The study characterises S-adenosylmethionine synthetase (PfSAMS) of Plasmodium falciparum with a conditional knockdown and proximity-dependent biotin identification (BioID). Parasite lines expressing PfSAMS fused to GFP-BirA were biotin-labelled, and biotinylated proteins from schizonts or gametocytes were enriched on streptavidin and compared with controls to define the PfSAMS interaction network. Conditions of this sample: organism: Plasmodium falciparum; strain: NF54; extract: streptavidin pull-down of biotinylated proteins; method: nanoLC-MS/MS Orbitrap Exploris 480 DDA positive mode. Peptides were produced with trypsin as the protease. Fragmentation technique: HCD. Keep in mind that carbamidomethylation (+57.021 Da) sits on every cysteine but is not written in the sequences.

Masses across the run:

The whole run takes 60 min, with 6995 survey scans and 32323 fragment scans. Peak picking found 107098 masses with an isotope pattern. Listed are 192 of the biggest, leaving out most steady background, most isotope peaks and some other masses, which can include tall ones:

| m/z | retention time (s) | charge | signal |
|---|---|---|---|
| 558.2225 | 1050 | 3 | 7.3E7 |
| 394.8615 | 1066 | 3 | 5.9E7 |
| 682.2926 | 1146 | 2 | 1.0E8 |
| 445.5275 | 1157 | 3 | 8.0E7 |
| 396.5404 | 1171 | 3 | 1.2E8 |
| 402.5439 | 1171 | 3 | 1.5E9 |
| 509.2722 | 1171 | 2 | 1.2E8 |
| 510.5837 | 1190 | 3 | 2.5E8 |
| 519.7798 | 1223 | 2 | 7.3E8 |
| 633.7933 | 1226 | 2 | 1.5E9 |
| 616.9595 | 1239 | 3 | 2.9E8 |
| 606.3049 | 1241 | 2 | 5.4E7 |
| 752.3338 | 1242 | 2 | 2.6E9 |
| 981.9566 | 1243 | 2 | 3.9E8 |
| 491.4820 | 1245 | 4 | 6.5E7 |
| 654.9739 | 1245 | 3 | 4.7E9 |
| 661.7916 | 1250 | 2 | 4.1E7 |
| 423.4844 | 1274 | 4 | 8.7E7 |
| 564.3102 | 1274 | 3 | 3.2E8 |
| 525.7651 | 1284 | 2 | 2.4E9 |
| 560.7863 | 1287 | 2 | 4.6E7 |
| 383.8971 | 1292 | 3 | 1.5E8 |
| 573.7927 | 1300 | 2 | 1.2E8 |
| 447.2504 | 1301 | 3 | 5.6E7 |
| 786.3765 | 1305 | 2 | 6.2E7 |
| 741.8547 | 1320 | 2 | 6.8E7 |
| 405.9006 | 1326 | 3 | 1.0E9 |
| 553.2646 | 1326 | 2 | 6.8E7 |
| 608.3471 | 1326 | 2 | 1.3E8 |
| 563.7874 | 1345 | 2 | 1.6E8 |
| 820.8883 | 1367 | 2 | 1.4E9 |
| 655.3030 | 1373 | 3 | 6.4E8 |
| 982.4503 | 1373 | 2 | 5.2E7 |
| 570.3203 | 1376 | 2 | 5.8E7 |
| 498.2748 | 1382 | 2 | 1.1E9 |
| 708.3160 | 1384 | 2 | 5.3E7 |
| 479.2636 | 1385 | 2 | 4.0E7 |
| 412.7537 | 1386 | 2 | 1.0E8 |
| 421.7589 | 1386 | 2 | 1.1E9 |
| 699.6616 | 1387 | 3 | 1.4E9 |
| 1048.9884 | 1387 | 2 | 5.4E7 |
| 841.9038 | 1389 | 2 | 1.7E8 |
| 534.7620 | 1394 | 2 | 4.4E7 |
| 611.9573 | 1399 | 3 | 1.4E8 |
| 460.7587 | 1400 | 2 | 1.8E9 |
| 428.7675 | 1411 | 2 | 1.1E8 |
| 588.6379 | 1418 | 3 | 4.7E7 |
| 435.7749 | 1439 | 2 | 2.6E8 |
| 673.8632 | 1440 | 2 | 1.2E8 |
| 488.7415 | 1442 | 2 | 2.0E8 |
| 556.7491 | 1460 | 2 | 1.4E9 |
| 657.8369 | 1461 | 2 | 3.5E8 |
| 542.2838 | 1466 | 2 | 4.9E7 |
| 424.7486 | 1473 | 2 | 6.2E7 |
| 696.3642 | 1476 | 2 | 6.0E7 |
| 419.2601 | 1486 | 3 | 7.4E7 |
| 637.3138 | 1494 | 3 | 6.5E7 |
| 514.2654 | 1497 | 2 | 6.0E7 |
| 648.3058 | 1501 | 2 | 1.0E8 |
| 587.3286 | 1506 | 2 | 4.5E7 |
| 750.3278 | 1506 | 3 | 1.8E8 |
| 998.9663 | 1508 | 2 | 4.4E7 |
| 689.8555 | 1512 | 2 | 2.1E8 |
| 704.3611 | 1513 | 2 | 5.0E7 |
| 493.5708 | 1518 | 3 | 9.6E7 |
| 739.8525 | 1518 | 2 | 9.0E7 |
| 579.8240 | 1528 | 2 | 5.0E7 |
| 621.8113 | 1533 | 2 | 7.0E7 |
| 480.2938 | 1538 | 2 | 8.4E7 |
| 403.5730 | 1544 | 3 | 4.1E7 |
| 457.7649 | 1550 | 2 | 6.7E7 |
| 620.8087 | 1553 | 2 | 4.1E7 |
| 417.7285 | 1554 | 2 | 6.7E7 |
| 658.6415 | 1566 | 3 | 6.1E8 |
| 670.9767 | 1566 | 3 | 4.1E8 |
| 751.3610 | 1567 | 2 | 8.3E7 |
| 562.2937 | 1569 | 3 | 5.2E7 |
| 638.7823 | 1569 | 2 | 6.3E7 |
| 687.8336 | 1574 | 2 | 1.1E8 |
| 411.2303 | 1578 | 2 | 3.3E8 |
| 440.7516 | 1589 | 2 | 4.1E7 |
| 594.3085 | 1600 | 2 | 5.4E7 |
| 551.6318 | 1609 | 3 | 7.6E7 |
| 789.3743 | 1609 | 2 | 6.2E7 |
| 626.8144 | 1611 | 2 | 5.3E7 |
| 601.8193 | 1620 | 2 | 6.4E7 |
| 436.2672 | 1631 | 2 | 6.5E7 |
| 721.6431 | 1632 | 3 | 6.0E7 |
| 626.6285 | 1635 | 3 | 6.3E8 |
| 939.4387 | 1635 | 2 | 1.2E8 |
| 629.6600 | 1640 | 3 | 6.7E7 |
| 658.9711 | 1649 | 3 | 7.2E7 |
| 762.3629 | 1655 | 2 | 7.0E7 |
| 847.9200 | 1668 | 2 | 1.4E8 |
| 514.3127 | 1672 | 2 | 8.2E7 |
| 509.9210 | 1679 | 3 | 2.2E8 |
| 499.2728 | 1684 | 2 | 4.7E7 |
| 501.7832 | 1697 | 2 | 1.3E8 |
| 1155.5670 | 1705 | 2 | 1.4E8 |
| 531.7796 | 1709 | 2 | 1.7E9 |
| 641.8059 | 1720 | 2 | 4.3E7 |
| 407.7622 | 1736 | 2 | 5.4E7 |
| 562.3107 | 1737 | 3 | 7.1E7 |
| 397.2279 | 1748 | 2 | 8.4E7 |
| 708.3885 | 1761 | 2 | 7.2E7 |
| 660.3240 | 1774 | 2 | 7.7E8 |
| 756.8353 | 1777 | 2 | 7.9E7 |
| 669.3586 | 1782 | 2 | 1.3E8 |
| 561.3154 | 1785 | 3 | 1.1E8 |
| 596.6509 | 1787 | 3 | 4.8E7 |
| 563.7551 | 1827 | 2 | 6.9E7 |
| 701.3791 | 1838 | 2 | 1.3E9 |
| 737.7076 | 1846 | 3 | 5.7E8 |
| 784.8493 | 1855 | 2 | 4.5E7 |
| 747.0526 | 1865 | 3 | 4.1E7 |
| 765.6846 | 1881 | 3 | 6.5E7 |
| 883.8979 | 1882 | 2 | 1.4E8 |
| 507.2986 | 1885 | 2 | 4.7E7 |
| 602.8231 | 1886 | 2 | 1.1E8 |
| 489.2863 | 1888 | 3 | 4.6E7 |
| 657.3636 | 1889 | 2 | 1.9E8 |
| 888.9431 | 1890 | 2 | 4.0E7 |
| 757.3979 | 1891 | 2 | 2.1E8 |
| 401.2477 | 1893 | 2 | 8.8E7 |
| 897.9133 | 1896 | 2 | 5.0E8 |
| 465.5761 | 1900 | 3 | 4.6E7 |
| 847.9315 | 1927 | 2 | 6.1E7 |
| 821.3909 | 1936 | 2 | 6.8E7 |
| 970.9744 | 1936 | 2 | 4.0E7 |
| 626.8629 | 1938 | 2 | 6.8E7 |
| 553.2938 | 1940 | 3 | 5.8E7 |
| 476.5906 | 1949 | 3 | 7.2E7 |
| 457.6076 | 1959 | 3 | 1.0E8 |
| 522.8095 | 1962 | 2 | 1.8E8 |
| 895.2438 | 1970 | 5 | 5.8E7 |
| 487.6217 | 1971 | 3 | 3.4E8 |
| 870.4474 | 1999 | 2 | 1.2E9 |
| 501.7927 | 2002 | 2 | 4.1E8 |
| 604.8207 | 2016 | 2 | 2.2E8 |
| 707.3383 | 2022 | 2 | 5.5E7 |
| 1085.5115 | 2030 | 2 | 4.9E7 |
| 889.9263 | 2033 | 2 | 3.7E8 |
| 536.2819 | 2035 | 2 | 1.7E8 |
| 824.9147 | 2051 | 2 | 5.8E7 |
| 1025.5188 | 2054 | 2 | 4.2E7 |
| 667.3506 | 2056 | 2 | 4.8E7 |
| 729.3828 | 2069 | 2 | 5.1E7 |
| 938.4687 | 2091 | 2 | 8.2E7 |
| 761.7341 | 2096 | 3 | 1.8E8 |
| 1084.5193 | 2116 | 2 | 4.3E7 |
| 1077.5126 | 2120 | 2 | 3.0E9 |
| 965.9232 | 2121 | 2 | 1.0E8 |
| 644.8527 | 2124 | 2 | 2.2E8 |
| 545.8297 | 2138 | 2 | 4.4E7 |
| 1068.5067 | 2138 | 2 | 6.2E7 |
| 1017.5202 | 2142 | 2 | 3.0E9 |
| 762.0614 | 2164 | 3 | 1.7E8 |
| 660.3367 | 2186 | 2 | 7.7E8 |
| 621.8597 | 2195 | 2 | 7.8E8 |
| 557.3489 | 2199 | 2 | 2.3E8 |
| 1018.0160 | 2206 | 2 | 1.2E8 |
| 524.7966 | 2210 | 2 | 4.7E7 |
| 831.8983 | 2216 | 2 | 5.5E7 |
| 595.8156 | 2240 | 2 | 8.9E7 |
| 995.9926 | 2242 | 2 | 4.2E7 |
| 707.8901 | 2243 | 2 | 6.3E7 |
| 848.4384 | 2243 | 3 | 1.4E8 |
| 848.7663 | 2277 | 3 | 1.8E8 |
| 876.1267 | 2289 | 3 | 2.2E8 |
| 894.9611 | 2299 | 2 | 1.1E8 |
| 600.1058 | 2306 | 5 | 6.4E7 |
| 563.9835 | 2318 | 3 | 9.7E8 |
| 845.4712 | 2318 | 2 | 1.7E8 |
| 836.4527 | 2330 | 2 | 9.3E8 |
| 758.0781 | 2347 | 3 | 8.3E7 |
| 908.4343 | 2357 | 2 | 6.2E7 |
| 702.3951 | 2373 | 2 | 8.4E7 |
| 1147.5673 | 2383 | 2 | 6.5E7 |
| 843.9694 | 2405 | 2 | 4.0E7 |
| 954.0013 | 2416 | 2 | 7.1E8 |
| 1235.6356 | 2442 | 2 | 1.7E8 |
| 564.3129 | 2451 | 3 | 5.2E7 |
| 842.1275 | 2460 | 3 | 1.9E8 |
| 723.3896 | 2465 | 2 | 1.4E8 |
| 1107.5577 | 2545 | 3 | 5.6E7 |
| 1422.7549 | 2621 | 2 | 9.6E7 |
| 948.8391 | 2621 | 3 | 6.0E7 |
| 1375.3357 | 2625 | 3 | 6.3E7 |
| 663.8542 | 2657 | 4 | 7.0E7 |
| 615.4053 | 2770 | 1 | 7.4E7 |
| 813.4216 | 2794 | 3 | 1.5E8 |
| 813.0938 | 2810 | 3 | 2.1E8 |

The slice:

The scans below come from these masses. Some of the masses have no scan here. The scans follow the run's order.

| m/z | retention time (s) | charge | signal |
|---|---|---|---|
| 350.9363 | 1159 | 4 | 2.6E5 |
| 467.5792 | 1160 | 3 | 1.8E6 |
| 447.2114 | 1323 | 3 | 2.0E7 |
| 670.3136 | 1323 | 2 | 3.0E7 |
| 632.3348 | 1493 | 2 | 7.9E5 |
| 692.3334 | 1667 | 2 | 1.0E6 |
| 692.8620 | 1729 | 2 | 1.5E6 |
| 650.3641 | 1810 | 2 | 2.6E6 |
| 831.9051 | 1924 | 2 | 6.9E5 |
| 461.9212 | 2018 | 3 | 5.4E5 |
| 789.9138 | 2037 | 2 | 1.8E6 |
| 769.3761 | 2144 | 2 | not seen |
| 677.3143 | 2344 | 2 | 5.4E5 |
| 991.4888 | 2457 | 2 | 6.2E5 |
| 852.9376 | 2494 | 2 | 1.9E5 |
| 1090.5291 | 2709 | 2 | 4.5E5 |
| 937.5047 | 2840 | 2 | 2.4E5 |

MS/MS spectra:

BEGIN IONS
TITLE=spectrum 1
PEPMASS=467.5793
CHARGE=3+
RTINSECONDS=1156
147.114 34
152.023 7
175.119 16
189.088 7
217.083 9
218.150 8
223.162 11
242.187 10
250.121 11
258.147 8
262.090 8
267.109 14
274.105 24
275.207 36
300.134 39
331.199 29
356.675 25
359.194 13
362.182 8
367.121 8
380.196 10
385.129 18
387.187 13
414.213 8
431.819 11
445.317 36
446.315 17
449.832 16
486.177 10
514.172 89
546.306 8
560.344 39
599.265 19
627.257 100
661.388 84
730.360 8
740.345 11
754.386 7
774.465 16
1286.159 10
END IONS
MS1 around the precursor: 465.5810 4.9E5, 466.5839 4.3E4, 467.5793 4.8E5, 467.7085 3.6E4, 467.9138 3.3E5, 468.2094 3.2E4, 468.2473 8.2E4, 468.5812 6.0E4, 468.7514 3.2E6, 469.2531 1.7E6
Peak labels: 147.114 y1; 275.207 y2; 445.317 y4; 223.162 y4(2+); 560.344 y5; 661.388 y6; 331.199 y6(2+); 774.465 y7; 385.129 b3; 514.172 b4; 627.257 b5; 740.345 b6; 367.121 b3-18; 486.177 a4; 599.265 a5; 189.088 int. TD-28; 217.083 int. TD; 242.187 int. LK; 267.109 int. HE; 274.105 int. TDG; 362.182 int. HEL-18; 380.196 int. HEL; 387.187 int. ITDG
First choice: SCHELITDGLKK
Confidence in the match: secure
Other possibilities: none found

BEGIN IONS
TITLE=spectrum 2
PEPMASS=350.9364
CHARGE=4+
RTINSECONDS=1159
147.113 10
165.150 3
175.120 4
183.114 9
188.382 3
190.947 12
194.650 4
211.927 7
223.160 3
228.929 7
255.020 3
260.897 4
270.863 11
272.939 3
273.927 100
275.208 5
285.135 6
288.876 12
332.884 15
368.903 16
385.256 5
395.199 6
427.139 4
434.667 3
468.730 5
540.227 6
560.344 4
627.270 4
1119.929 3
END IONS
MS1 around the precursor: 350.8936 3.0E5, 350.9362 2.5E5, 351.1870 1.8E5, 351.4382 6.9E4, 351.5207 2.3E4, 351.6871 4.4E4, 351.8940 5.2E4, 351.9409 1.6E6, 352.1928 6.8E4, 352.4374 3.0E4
Same neutral mass as scan 1, at another charge and at about the same time. Shared peaks include that scan's y1, y2, y4(2+) and y5.
Peak labels: 147.113 y1; 275.208 y2; 194.650 y3(2+); 223.160 y4(2+); 560.344 y5
First choice: SCHELITDGLKK
Confidence in the match: probable
Other possibilities: none found

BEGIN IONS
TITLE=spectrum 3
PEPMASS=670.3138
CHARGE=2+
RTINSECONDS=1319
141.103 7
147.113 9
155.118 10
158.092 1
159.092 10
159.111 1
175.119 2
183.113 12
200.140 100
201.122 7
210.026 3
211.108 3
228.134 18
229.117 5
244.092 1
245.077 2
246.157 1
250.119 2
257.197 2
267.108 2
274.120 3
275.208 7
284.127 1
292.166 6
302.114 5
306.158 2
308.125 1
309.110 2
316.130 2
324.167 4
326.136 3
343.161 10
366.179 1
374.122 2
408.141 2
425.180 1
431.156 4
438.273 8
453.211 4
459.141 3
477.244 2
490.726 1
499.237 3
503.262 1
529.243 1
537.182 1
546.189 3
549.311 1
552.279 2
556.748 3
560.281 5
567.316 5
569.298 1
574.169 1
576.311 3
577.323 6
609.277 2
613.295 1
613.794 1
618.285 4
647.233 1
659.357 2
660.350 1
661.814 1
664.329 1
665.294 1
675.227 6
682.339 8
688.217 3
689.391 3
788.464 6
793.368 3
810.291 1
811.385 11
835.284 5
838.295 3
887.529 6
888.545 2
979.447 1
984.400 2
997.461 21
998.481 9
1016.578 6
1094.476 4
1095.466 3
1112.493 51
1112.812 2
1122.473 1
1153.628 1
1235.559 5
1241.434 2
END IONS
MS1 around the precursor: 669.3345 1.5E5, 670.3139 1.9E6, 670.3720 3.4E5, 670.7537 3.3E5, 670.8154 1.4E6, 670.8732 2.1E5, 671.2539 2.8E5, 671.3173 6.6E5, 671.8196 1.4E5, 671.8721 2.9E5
Peak labels: 147.113 y1; 275.208 y2; 438.273 y3; 567.316 y4; 682.339 y5; 811.385 y6; 997.461 y7; 499.237 y7(2+); 1112.493 y8; 556.748 y8(2+); 613.295 y9(2+); 228.134 b2; 343.161 b3; 529.243 b4; 257.197 y2-18; 549.311 y4-18; 664.329 y5-18; 793.368 y6-18; 979.447 y7-18; 490.726 y7-17(2+); 1094.476 y8-18; 1095.466 y8-17; 211.108 b2-17; 326.136 b3-17; 200.140 a2; 201.122 int. ID-28; 229.117 int. ID; 245.077 int. ED; 274.120 int. DW-28; 292.166 int. YK; 302.114 int. DW; 316.130 int. WE; 374.122 int. EDE; 408.141 int. DEY; 431.156 int. DWE; 537.182 int. EDEY; 159.092 W immonium; 613.794 y9(2+) iso1
First choice: NIDWEDEYKK
Confidence in the match: secure
Other possibilities: none found
Looks chimeric with: SVHEVVLVGGSTR (2+), giving 175.119 y1; 324.167 b3; 453.211 b4; 477.244 y5; 552.279 b5; 576.311 y6; 689.391 y7; 788.464 y8; 887.529 y9; 1016.578 y10; 1153.628 y11

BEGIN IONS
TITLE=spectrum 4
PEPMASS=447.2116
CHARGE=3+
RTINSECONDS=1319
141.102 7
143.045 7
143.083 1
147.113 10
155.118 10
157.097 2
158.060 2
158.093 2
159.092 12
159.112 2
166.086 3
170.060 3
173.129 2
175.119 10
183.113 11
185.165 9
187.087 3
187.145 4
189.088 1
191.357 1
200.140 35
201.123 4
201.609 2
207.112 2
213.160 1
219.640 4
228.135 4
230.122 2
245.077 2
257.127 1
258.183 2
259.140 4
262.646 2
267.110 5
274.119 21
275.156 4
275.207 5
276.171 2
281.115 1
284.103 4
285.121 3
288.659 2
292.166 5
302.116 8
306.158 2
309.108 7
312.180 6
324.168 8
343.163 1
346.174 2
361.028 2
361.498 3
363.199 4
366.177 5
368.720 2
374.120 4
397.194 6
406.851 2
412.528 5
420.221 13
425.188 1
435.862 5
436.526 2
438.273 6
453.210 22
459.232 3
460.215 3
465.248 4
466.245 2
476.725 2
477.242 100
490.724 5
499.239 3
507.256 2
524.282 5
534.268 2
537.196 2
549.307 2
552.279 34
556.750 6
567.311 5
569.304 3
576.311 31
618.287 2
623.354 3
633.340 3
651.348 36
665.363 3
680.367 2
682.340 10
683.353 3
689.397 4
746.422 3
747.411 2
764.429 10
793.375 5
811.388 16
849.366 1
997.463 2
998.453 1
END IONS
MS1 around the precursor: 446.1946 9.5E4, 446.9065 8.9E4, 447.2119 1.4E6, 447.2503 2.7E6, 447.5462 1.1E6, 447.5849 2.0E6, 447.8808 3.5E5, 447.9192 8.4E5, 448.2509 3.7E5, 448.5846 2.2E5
The same neutral mass as scan 3, in a different charge state and at about the same time. Recurring here: scan 3's y2, y3, y4, y5, y6, y7, y7(2+) and y8(2+).
Peak labels: 147.113 y1; 275.207 y2; 438.273 y3; 219.640 y3(2+); 567.311 y4; 682.340 y5; 811.388 y6; 997.463 y7; 499.239 y7(2+); 556.750 y8(2+); 228.135 b2; 343.163 b3; 258.183 y2-17; 549.307 y4-18; 275.156 y4-18(2+); 793.375 y6-18; 397.194 y6-18(2+); 490.724 y7-17(2+); 200.140 a2; 374.120 int. EDE; 159.092 W immonium
First choice: NIDWEDEYKK
Confidence in the match: secure
Other possibilities: none found
Looks chimeric with: SVHEVVLVGGSTR (3+), giving 175.119 y1; 324.168 b3; 363.199 y3; 420.221 y4; 453.210 b4; 477.242 y5; 552.279 b5; 576.311 y6; 651.348 b6; 689.397 y7; 764.429 b7

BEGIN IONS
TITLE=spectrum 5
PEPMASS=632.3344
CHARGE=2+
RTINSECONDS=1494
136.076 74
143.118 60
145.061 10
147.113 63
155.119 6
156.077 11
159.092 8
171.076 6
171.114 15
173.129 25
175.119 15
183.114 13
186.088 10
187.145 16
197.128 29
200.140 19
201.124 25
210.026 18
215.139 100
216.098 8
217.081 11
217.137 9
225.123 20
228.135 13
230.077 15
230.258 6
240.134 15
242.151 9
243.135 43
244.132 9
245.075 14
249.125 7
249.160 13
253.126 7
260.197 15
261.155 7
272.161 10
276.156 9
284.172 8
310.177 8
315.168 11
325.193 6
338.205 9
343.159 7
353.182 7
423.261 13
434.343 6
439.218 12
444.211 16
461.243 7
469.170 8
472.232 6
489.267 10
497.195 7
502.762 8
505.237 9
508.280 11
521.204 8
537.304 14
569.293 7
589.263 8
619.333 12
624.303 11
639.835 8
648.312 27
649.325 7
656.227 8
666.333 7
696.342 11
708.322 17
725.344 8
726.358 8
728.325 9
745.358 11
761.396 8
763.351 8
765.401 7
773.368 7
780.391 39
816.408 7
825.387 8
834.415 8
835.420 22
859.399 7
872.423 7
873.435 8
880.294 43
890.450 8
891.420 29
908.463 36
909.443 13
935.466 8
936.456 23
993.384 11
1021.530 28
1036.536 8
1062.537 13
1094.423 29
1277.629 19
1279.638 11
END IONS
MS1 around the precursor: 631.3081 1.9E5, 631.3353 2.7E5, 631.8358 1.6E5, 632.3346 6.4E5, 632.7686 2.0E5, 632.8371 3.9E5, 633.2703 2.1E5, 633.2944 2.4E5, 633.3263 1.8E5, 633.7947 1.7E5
Peak labels: 147.113 y1; 260.197 y2; 423.261 y3; 537.304 y4; 780.391 y6; 1021.530 y8; 243.135 b2; 649.325 y5-17; 891.420 y7-17; 502.762 y8-17(2+); 225.123 b2-18; 338.205 b3-18; 215.139 a2; 136.076 Y immonium
First choice: ELLQNENYIK
Confidence in the match: secure
Other possibilities: none found

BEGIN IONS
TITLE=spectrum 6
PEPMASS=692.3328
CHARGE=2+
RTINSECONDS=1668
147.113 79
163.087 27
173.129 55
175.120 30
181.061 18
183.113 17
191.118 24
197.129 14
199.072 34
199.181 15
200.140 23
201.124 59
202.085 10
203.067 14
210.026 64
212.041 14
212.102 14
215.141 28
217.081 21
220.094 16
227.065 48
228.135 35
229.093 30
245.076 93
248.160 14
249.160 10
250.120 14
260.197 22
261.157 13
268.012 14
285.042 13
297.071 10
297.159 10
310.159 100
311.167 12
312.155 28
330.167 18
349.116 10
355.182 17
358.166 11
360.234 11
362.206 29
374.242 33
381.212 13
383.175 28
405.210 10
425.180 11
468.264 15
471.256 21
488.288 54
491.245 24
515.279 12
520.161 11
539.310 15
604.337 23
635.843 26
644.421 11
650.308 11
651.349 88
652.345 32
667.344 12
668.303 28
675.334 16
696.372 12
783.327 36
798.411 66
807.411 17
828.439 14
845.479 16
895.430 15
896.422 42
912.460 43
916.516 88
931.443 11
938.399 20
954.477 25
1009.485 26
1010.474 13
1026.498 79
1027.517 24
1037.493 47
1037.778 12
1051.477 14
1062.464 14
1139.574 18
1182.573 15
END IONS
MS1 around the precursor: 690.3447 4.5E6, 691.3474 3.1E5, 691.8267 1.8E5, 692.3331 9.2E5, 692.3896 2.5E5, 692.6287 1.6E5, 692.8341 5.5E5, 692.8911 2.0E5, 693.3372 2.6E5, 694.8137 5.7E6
Peak labels: 147.113 y1; 260.197 y2; 374.242 y3; 488.288 y4; 651.349 y5; 798.411 y6; 912.460 y7; 1026.498 y8; 1139.574 y9; 245.076 b2; 358.166 b3; 471.256 y4-17; 895.430 y7-17; 1009.485 y8-17; 227.065 b2-18; 217.081 a2; 330.167 a3; 425.180 int. NFY
First choice: EDINNFYNNLK
Confidence in the match: secure
Other possibilities: none found

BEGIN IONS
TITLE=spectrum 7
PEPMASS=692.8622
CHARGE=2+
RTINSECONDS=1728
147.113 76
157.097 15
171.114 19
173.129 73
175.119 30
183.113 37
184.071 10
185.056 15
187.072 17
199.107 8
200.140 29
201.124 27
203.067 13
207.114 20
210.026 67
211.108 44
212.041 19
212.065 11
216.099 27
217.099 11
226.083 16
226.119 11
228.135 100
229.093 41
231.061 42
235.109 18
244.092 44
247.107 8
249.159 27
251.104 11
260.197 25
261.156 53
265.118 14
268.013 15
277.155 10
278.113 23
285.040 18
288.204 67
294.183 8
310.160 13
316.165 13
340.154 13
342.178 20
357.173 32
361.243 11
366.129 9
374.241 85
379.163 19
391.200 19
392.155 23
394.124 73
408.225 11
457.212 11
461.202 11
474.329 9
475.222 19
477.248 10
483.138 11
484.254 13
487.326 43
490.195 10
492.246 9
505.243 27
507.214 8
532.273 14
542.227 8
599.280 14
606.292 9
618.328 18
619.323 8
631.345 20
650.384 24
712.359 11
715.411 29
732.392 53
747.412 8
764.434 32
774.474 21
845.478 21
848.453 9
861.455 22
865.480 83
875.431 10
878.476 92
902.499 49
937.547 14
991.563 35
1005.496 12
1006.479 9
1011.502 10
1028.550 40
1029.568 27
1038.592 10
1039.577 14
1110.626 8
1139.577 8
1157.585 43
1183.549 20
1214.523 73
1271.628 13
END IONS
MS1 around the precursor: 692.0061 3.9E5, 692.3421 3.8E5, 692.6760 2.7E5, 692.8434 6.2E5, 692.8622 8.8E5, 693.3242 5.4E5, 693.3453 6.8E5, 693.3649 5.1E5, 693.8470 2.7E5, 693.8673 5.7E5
Peak labels: 147.113 y1; 260.197 y2; 374.241 y3; 487.326 y4; 650.384 y5; 764.434 y6; 865.480 y7; 1028.550 y8; 1157.585 y9; 1271.628 y10; 228.135 b2; 747.412 y6-17; 848.453 y7-17; 1139.577 y9-18; 211.108 b2-17; 340.154 b3-17; 200.140 a2; 379.163 int. YTN; 391.200 int. NYI; 492.246 int. TNYI; 505.243 int. NYIN; 542.227 int. YTNY
First choice: LNEYTNYINLK
Confidence in the match: secure
Other possibilities: none found
Looks chimeric with: DDYIYNNIINK (2+), giving 231.061 b2; 261.156 y2; 394.124 b3; 715.411 y6; 878.476 y7; 991.563 y8

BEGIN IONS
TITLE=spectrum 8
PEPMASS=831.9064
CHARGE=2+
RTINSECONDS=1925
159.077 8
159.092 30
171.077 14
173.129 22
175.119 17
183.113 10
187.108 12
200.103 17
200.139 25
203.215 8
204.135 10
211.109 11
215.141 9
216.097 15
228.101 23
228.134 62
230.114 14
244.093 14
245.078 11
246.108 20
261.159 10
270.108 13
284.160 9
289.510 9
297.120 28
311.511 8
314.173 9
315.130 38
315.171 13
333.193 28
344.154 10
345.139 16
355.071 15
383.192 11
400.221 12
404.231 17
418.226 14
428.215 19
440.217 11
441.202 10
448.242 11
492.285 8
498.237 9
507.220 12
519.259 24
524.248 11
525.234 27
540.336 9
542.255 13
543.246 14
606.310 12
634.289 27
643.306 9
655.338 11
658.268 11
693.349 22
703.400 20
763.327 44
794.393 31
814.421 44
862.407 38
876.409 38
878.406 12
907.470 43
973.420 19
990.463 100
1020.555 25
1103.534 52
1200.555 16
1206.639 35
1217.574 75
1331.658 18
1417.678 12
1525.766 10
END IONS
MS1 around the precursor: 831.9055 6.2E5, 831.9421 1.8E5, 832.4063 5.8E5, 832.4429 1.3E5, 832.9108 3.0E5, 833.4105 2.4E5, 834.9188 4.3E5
Peak labels: 333.193 y2; 404.231 y3; 519.259 y4; 634.289 y5; 763.327 y6; 876.409 y7; 990.463 y8; 1103.534 y9; 1217.574 y10; 1417.678 y12; 246.108 b3; 973.420 y8-17; 1200.555 y10-17; 228.101 b3-18; 315.130 b4-18; 428.215 b5-18; 542.255 b6-18; 543.246 b6-17; 655.338 b7-18; 159.077 int. GT; 200.139 int. LN-28; 228.134 int. LN; 245.078 int. ED; 159.092 W immonium
First choice: SGTSLNINIEDDAWK
Confidence in the match: secure
Other possibilities: none found

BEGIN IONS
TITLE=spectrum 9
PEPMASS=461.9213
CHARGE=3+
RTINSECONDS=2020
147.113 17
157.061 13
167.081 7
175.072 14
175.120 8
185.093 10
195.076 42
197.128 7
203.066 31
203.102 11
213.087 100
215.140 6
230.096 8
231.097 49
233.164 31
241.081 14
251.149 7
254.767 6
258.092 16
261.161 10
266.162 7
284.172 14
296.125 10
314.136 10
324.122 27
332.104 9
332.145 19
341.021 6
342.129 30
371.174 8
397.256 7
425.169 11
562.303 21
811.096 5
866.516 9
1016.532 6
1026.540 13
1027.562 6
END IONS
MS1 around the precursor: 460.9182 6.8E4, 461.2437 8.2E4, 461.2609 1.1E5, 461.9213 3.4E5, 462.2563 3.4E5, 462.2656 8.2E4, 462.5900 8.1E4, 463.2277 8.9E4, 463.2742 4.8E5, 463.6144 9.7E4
Peak labels: 147.113 y1; 284.172 y2; 397.256 y3; 866.516 y7; 1026.540 y8; 562.303 y9(2+); 261.161 b2; 266.162 y2-18; 233.164 a2
First choice: IFPCINEIIHK
Confidence in the match: secure
Other possibilities: none found

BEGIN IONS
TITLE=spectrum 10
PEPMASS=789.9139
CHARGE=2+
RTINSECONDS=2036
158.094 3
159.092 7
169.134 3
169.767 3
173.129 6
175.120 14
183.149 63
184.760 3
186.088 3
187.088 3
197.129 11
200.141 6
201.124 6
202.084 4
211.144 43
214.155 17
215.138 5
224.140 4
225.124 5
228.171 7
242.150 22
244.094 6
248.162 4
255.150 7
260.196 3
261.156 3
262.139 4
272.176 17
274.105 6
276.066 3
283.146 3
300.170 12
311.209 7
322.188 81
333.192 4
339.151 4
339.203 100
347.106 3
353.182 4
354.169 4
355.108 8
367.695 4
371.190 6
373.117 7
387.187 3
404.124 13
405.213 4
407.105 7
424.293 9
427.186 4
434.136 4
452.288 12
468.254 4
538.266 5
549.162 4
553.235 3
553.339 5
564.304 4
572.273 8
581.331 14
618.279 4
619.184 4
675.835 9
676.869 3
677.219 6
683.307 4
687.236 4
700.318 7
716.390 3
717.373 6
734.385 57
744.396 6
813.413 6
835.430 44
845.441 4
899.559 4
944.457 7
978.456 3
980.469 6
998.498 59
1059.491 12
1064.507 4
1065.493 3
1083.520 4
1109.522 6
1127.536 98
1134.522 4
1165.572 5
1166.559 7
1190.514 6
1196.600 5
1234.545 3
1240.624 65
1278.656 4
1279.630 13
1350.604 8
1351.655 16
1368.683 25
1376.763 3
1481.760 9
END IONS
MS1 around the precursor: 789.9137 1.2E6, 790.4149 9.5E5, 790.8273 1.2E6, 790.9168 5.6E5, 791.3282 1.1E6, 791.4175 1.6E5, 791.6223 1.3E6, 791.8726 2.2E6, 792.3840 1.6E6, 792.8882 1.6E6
Peak labels: 175.120 y1; 322.188 y2; 538.266 y4; 734.385 y6; 367.695 y6(2+); 835.430 y7; 998.498 y8; 1127.536 y9; 1240.624 y10; 1368.683 y11; 1481.760 y12; 211.144 b2; 339.203 b3; 452.288 b4; 581.331 b5; 744.396 b6; 845.441 b7; 158.094 y1-17; 1109.522 y9-18; 1351.655 y11-17; 675.835 y11-18(2+); 564.304 b5-17; 183.149 a2; 311.209 a3; 424.293 a4; 553.339 a5; 169.134 int. PV-28; 173.129 int. VT-28; 197.129 int. PV; 201.124 int. VT; 214.155 int. LQ-28; 242.150 int. LQ
First choice: PLQIEYTPVTDFR
Confidence in the match: secure
Other possibilities: none found

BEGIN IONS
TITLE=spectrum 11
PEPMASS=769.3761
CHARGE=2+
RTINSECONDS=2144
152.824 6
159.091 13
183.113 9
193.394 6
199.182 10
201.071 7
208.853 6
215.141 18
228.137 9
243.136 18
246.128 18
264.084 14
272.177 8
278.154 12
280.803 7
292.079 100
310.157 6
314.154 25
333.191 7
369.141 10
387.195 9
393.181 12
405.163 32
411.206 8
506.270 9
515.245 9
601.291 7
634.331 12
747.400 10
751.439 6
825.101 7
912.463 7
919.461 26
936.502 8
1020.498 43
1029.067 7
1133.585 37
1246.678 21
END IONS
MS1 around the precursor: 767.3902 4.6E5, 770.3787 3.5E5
Peak labels: 278.154 y2; 393.181 y3; 506.270 y4; 634.331 y5; 747.400 y6; 919.461 y8; 1020.498 y9; 1133.585 y10; 1246.678 y11; 292.079 b2; 405.163 b3; 601.291 b5-18; 264.084 a2; 215.141 int. LT
First choice: MCILTGDIQIDMK
Confidence in the match: secure
Other possibilities: none found

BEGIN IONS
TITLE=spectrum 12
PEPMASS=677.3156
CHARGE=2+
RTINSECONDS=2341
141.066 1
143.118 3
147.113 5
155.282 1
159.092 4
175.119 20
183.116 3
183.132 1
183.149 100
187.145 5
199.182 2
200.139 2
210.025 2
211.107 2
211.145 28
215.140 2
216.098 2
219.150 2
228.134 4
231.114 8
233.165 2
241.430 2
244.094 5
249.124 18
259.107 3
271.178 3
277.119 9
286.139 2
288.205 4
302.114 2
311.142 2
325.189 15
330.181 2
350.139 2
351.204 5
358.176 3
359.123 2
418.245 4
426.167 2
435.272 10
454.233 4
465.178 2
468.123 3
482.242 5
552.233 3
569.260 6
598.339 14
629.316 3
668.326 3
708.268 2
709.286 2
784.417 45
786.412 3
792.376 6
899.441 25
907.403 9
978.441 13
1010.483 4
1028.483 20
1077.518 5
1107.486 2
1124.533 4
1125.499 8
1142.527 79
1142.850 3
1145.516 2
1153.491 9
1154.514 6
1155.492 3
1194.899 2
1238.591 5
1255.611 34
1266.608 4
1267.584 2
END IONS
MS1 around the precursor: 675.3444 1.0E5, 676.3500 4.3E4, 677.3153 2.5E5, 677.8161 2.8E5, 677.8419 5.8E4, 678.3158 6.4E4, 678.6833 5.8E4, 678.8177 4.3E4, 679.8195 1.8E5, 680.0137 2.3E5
Peak labels: 147.113 y1; 351.204 y3; 482.242 y4; 629.316 y5; 792.376 y6; 907.403 y7; 978.441 y8; 1077.518 y9; 277.119 b2; 259.107 b2-18; 358.176 b3-18; 249.124 a2
First choice: EFVADYFMGFK
Confidence in the match: probable
Other possibilities: none found

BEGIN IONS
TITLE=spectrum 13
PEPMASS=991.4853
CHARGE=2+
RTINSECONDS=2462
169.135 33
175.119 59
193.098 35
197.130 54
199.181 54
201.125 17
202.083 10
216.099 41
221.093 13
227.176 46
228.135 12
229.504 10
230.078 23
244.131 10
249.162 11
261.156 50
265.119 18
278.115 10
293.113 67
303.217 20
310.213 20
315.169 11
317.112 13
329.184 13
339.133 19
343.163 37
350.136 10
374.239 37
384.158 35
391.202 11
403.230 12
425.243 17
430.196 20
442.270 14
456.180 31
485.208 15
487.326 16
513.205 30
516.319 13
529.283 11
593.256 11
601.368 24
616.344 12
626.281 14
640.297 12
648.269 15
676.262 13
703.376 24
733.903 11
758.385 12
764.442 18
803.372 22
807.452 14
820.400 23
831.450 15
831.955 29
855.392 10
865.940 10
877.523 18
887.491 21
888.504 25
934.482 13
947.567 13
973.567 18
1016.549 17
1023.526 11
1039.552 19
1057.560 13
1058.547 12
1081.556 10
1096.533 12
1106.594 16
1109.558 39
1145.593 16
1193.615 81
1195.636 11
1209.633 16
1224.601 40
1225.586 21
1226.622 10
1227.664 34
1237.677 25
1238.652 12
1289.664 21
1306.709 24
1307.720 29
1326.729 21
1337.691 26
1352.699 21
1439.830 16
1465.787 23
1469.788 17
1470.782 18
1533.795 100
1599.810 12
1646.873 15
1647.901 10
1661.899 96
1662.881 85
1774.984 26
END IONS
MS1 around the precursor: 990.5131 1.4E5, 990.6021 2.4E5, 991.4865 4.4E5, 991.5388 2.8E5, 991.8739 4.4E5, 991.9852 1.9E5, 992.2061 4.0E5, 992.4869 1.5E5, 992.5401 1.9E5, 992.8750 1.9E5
Peak labels: 261.156 y2; 374.239 y3; 487.326 y4; 601.368 y5; 764.442 y6; 877.523 y7; 1106.594 y9; 1193.615 y10; 1306.709 y11; 1469.788 y12; 221.093 b2; 384.158 b3; 513.205 b4; 676.262 b5; 244.131 y2-17; 1289.664 y11-17; 193.098 a2; 485.208 a4; 648.269 a5; 1307.720 y11 iso1; 1470.782 y12 iso1
First choice: GYYEYISNDLYNILNK
Confidence in the match: secure
Other possibilities: none found
Looks chimeric with: NDIIVFDEAHNIDSVCLEALSVNIDR (3+), giving 175.119 y1; 230.078 b2; 343.163 b3; 403.230 y3; 616.344 y5; 703.376 y6; 1016.549 y9

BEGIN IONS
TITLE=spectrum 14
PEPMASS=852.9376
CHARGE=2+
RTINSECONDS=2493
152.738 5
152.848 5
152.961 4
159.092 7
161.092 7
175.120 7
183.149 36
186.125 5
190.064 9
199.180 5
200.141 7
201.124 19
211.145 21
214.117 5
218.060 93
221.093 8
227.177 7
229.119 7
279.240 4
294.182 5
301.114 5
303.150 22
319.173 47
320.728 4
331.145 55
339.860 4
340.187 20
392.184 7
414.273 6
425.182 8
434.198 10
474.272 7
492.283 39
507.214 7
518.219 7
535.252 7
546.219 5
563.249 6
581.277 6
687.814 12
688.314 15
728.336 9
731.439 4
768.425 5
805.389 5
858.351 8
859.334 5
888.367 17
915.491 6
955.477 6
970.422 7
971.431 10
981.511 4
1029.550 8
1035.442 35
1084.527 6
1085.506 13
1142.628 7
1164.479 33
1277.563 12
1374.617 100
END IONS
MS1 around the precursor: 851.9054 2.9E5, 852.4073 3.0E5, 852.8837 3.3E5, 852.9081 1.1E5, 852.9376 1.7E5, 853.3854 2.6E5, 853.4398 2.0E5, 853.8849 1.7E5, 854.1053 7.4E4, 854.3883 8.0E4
Peak labels: 294.182 y2; 492.283 y4; 768.425 y6; 915.491 y7; 1029.550 y8; 1142.628 y9; 221.093 b2; 563.249 b5; 474.272 y4-18; 546.219 b5-17; 535.252 a5
First choice: YGENVINFYIPTFK
Confidence in the match: probable
Other possibilities: none found
Looks chimeric with: CGIPLEFCFFDGSR (2+), giving 175.120 y1; 218.060 b2; 319.173 y3; 331.145 b3; 434.198 y4; 728.336 y6; 888.367 y7; 1035.442 y8; 1164.479 y9; 1277.563 y10; 1374.617 y11

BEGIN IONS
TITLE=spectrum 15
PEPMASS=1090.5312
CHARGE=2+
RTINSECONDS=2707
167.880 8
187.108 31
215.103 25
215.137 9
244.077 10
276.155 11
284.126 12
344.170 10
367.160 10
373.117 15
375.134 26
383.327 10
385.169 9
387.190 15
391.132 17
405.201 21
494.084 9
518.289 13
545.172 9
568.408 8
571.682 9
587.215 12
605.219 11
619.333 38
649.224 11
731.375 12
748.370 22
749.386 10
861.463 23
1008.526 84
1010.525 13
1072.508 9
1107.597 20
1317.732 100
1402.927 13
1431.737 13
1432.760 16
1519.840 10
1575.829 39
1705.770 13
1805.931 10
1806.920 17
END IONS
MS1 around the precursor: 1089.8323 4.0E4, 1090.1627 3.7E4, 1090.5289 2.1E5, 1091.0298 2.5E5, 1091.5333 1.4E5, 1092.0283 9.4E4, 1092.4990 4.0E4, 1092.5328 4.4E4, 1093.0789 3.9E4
Peak labels: 276.155 y2; 405.201 y3; 518.289 y4; 619.333 y5; 748.370 y6; 861.463 y7; 1008.526 y8; 1107.597 y9; 1317.732 y11; 1575.829 y14; 1805.931 y16; 215.103 b2; 375.134 b3; 605.219 b5; 387.190 y3-18; 587.215 b5-18; 187.108 a2; 373.117 int. CTE-18; 391.132 int. CTE; 1806.920 y16 iso1
First choice: DVCTEGSNPLVFLETIEEK
Confidence in the match: secure
Other possibilities: none found

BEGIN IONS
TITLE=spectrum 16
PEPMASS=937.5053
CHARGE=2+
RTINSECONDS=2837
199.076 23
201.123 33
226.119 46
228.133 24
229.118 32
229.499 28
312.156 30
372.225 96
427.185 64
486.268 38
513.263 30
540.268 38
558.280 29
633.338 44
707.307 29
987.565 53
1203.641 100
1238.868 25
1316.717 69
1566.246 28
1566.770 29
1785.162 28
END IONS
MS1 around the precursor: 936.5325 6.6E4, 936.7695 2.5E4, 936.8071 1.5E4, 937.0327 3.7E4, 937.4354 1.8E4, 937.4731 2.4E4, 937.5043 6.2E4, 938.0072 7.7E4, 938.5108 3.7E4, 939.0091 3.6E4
Peak labels: 372.225 y3; 486.268 y4; 633.338 y5; 987.565 y8; 1203.641 y10; 1316.717 y11; 558.280 b5; 312.156 b3-18; 427.185 b4-18; 540.268 b5-18; 201.123 int. SL; 226.119 int. PQ; 229.118 int. LD
First choice: ESLDLLSELLQFNPQK
Confidence in the match: probable
Other possibilities: none found

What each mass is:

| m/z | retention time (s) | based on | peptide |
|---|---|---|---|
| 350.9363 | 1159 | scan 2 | SCHELITDGLKK |
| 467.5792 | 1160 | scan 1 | SCHELITDGLKK |
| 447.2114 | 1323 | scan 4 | NIDWEDEYKK |
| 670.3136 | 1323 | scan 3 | NIDWEDEYKK |
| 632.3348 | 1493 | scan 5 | ELLQNENYIK |
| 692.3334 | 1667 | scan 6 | EDINNFYNNLK |
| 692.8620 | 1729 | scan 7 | LNEYTNYINLK |
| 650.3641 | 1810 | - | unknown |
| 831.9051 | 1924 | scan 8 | SGTSLNINIEDDAWK |
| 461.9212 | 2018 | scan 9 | IFPCINEIIHK |
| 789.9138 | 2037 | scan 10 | PLQIEYTPVTDFR |
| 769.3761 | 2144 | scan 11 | MCILTGDIQIDMK |
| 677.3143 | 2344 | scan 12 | EFVADYFMGFK |
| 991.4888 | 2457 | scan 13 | GYYEYISNDLYNILNK |
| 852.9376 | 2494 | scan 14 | YGENVINFYIPTFK |
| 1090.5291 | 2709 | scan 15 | DVCTEGSNPLVFLETIEEK |
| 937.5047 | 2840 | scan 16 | ESLDLLSELLQFNPQK |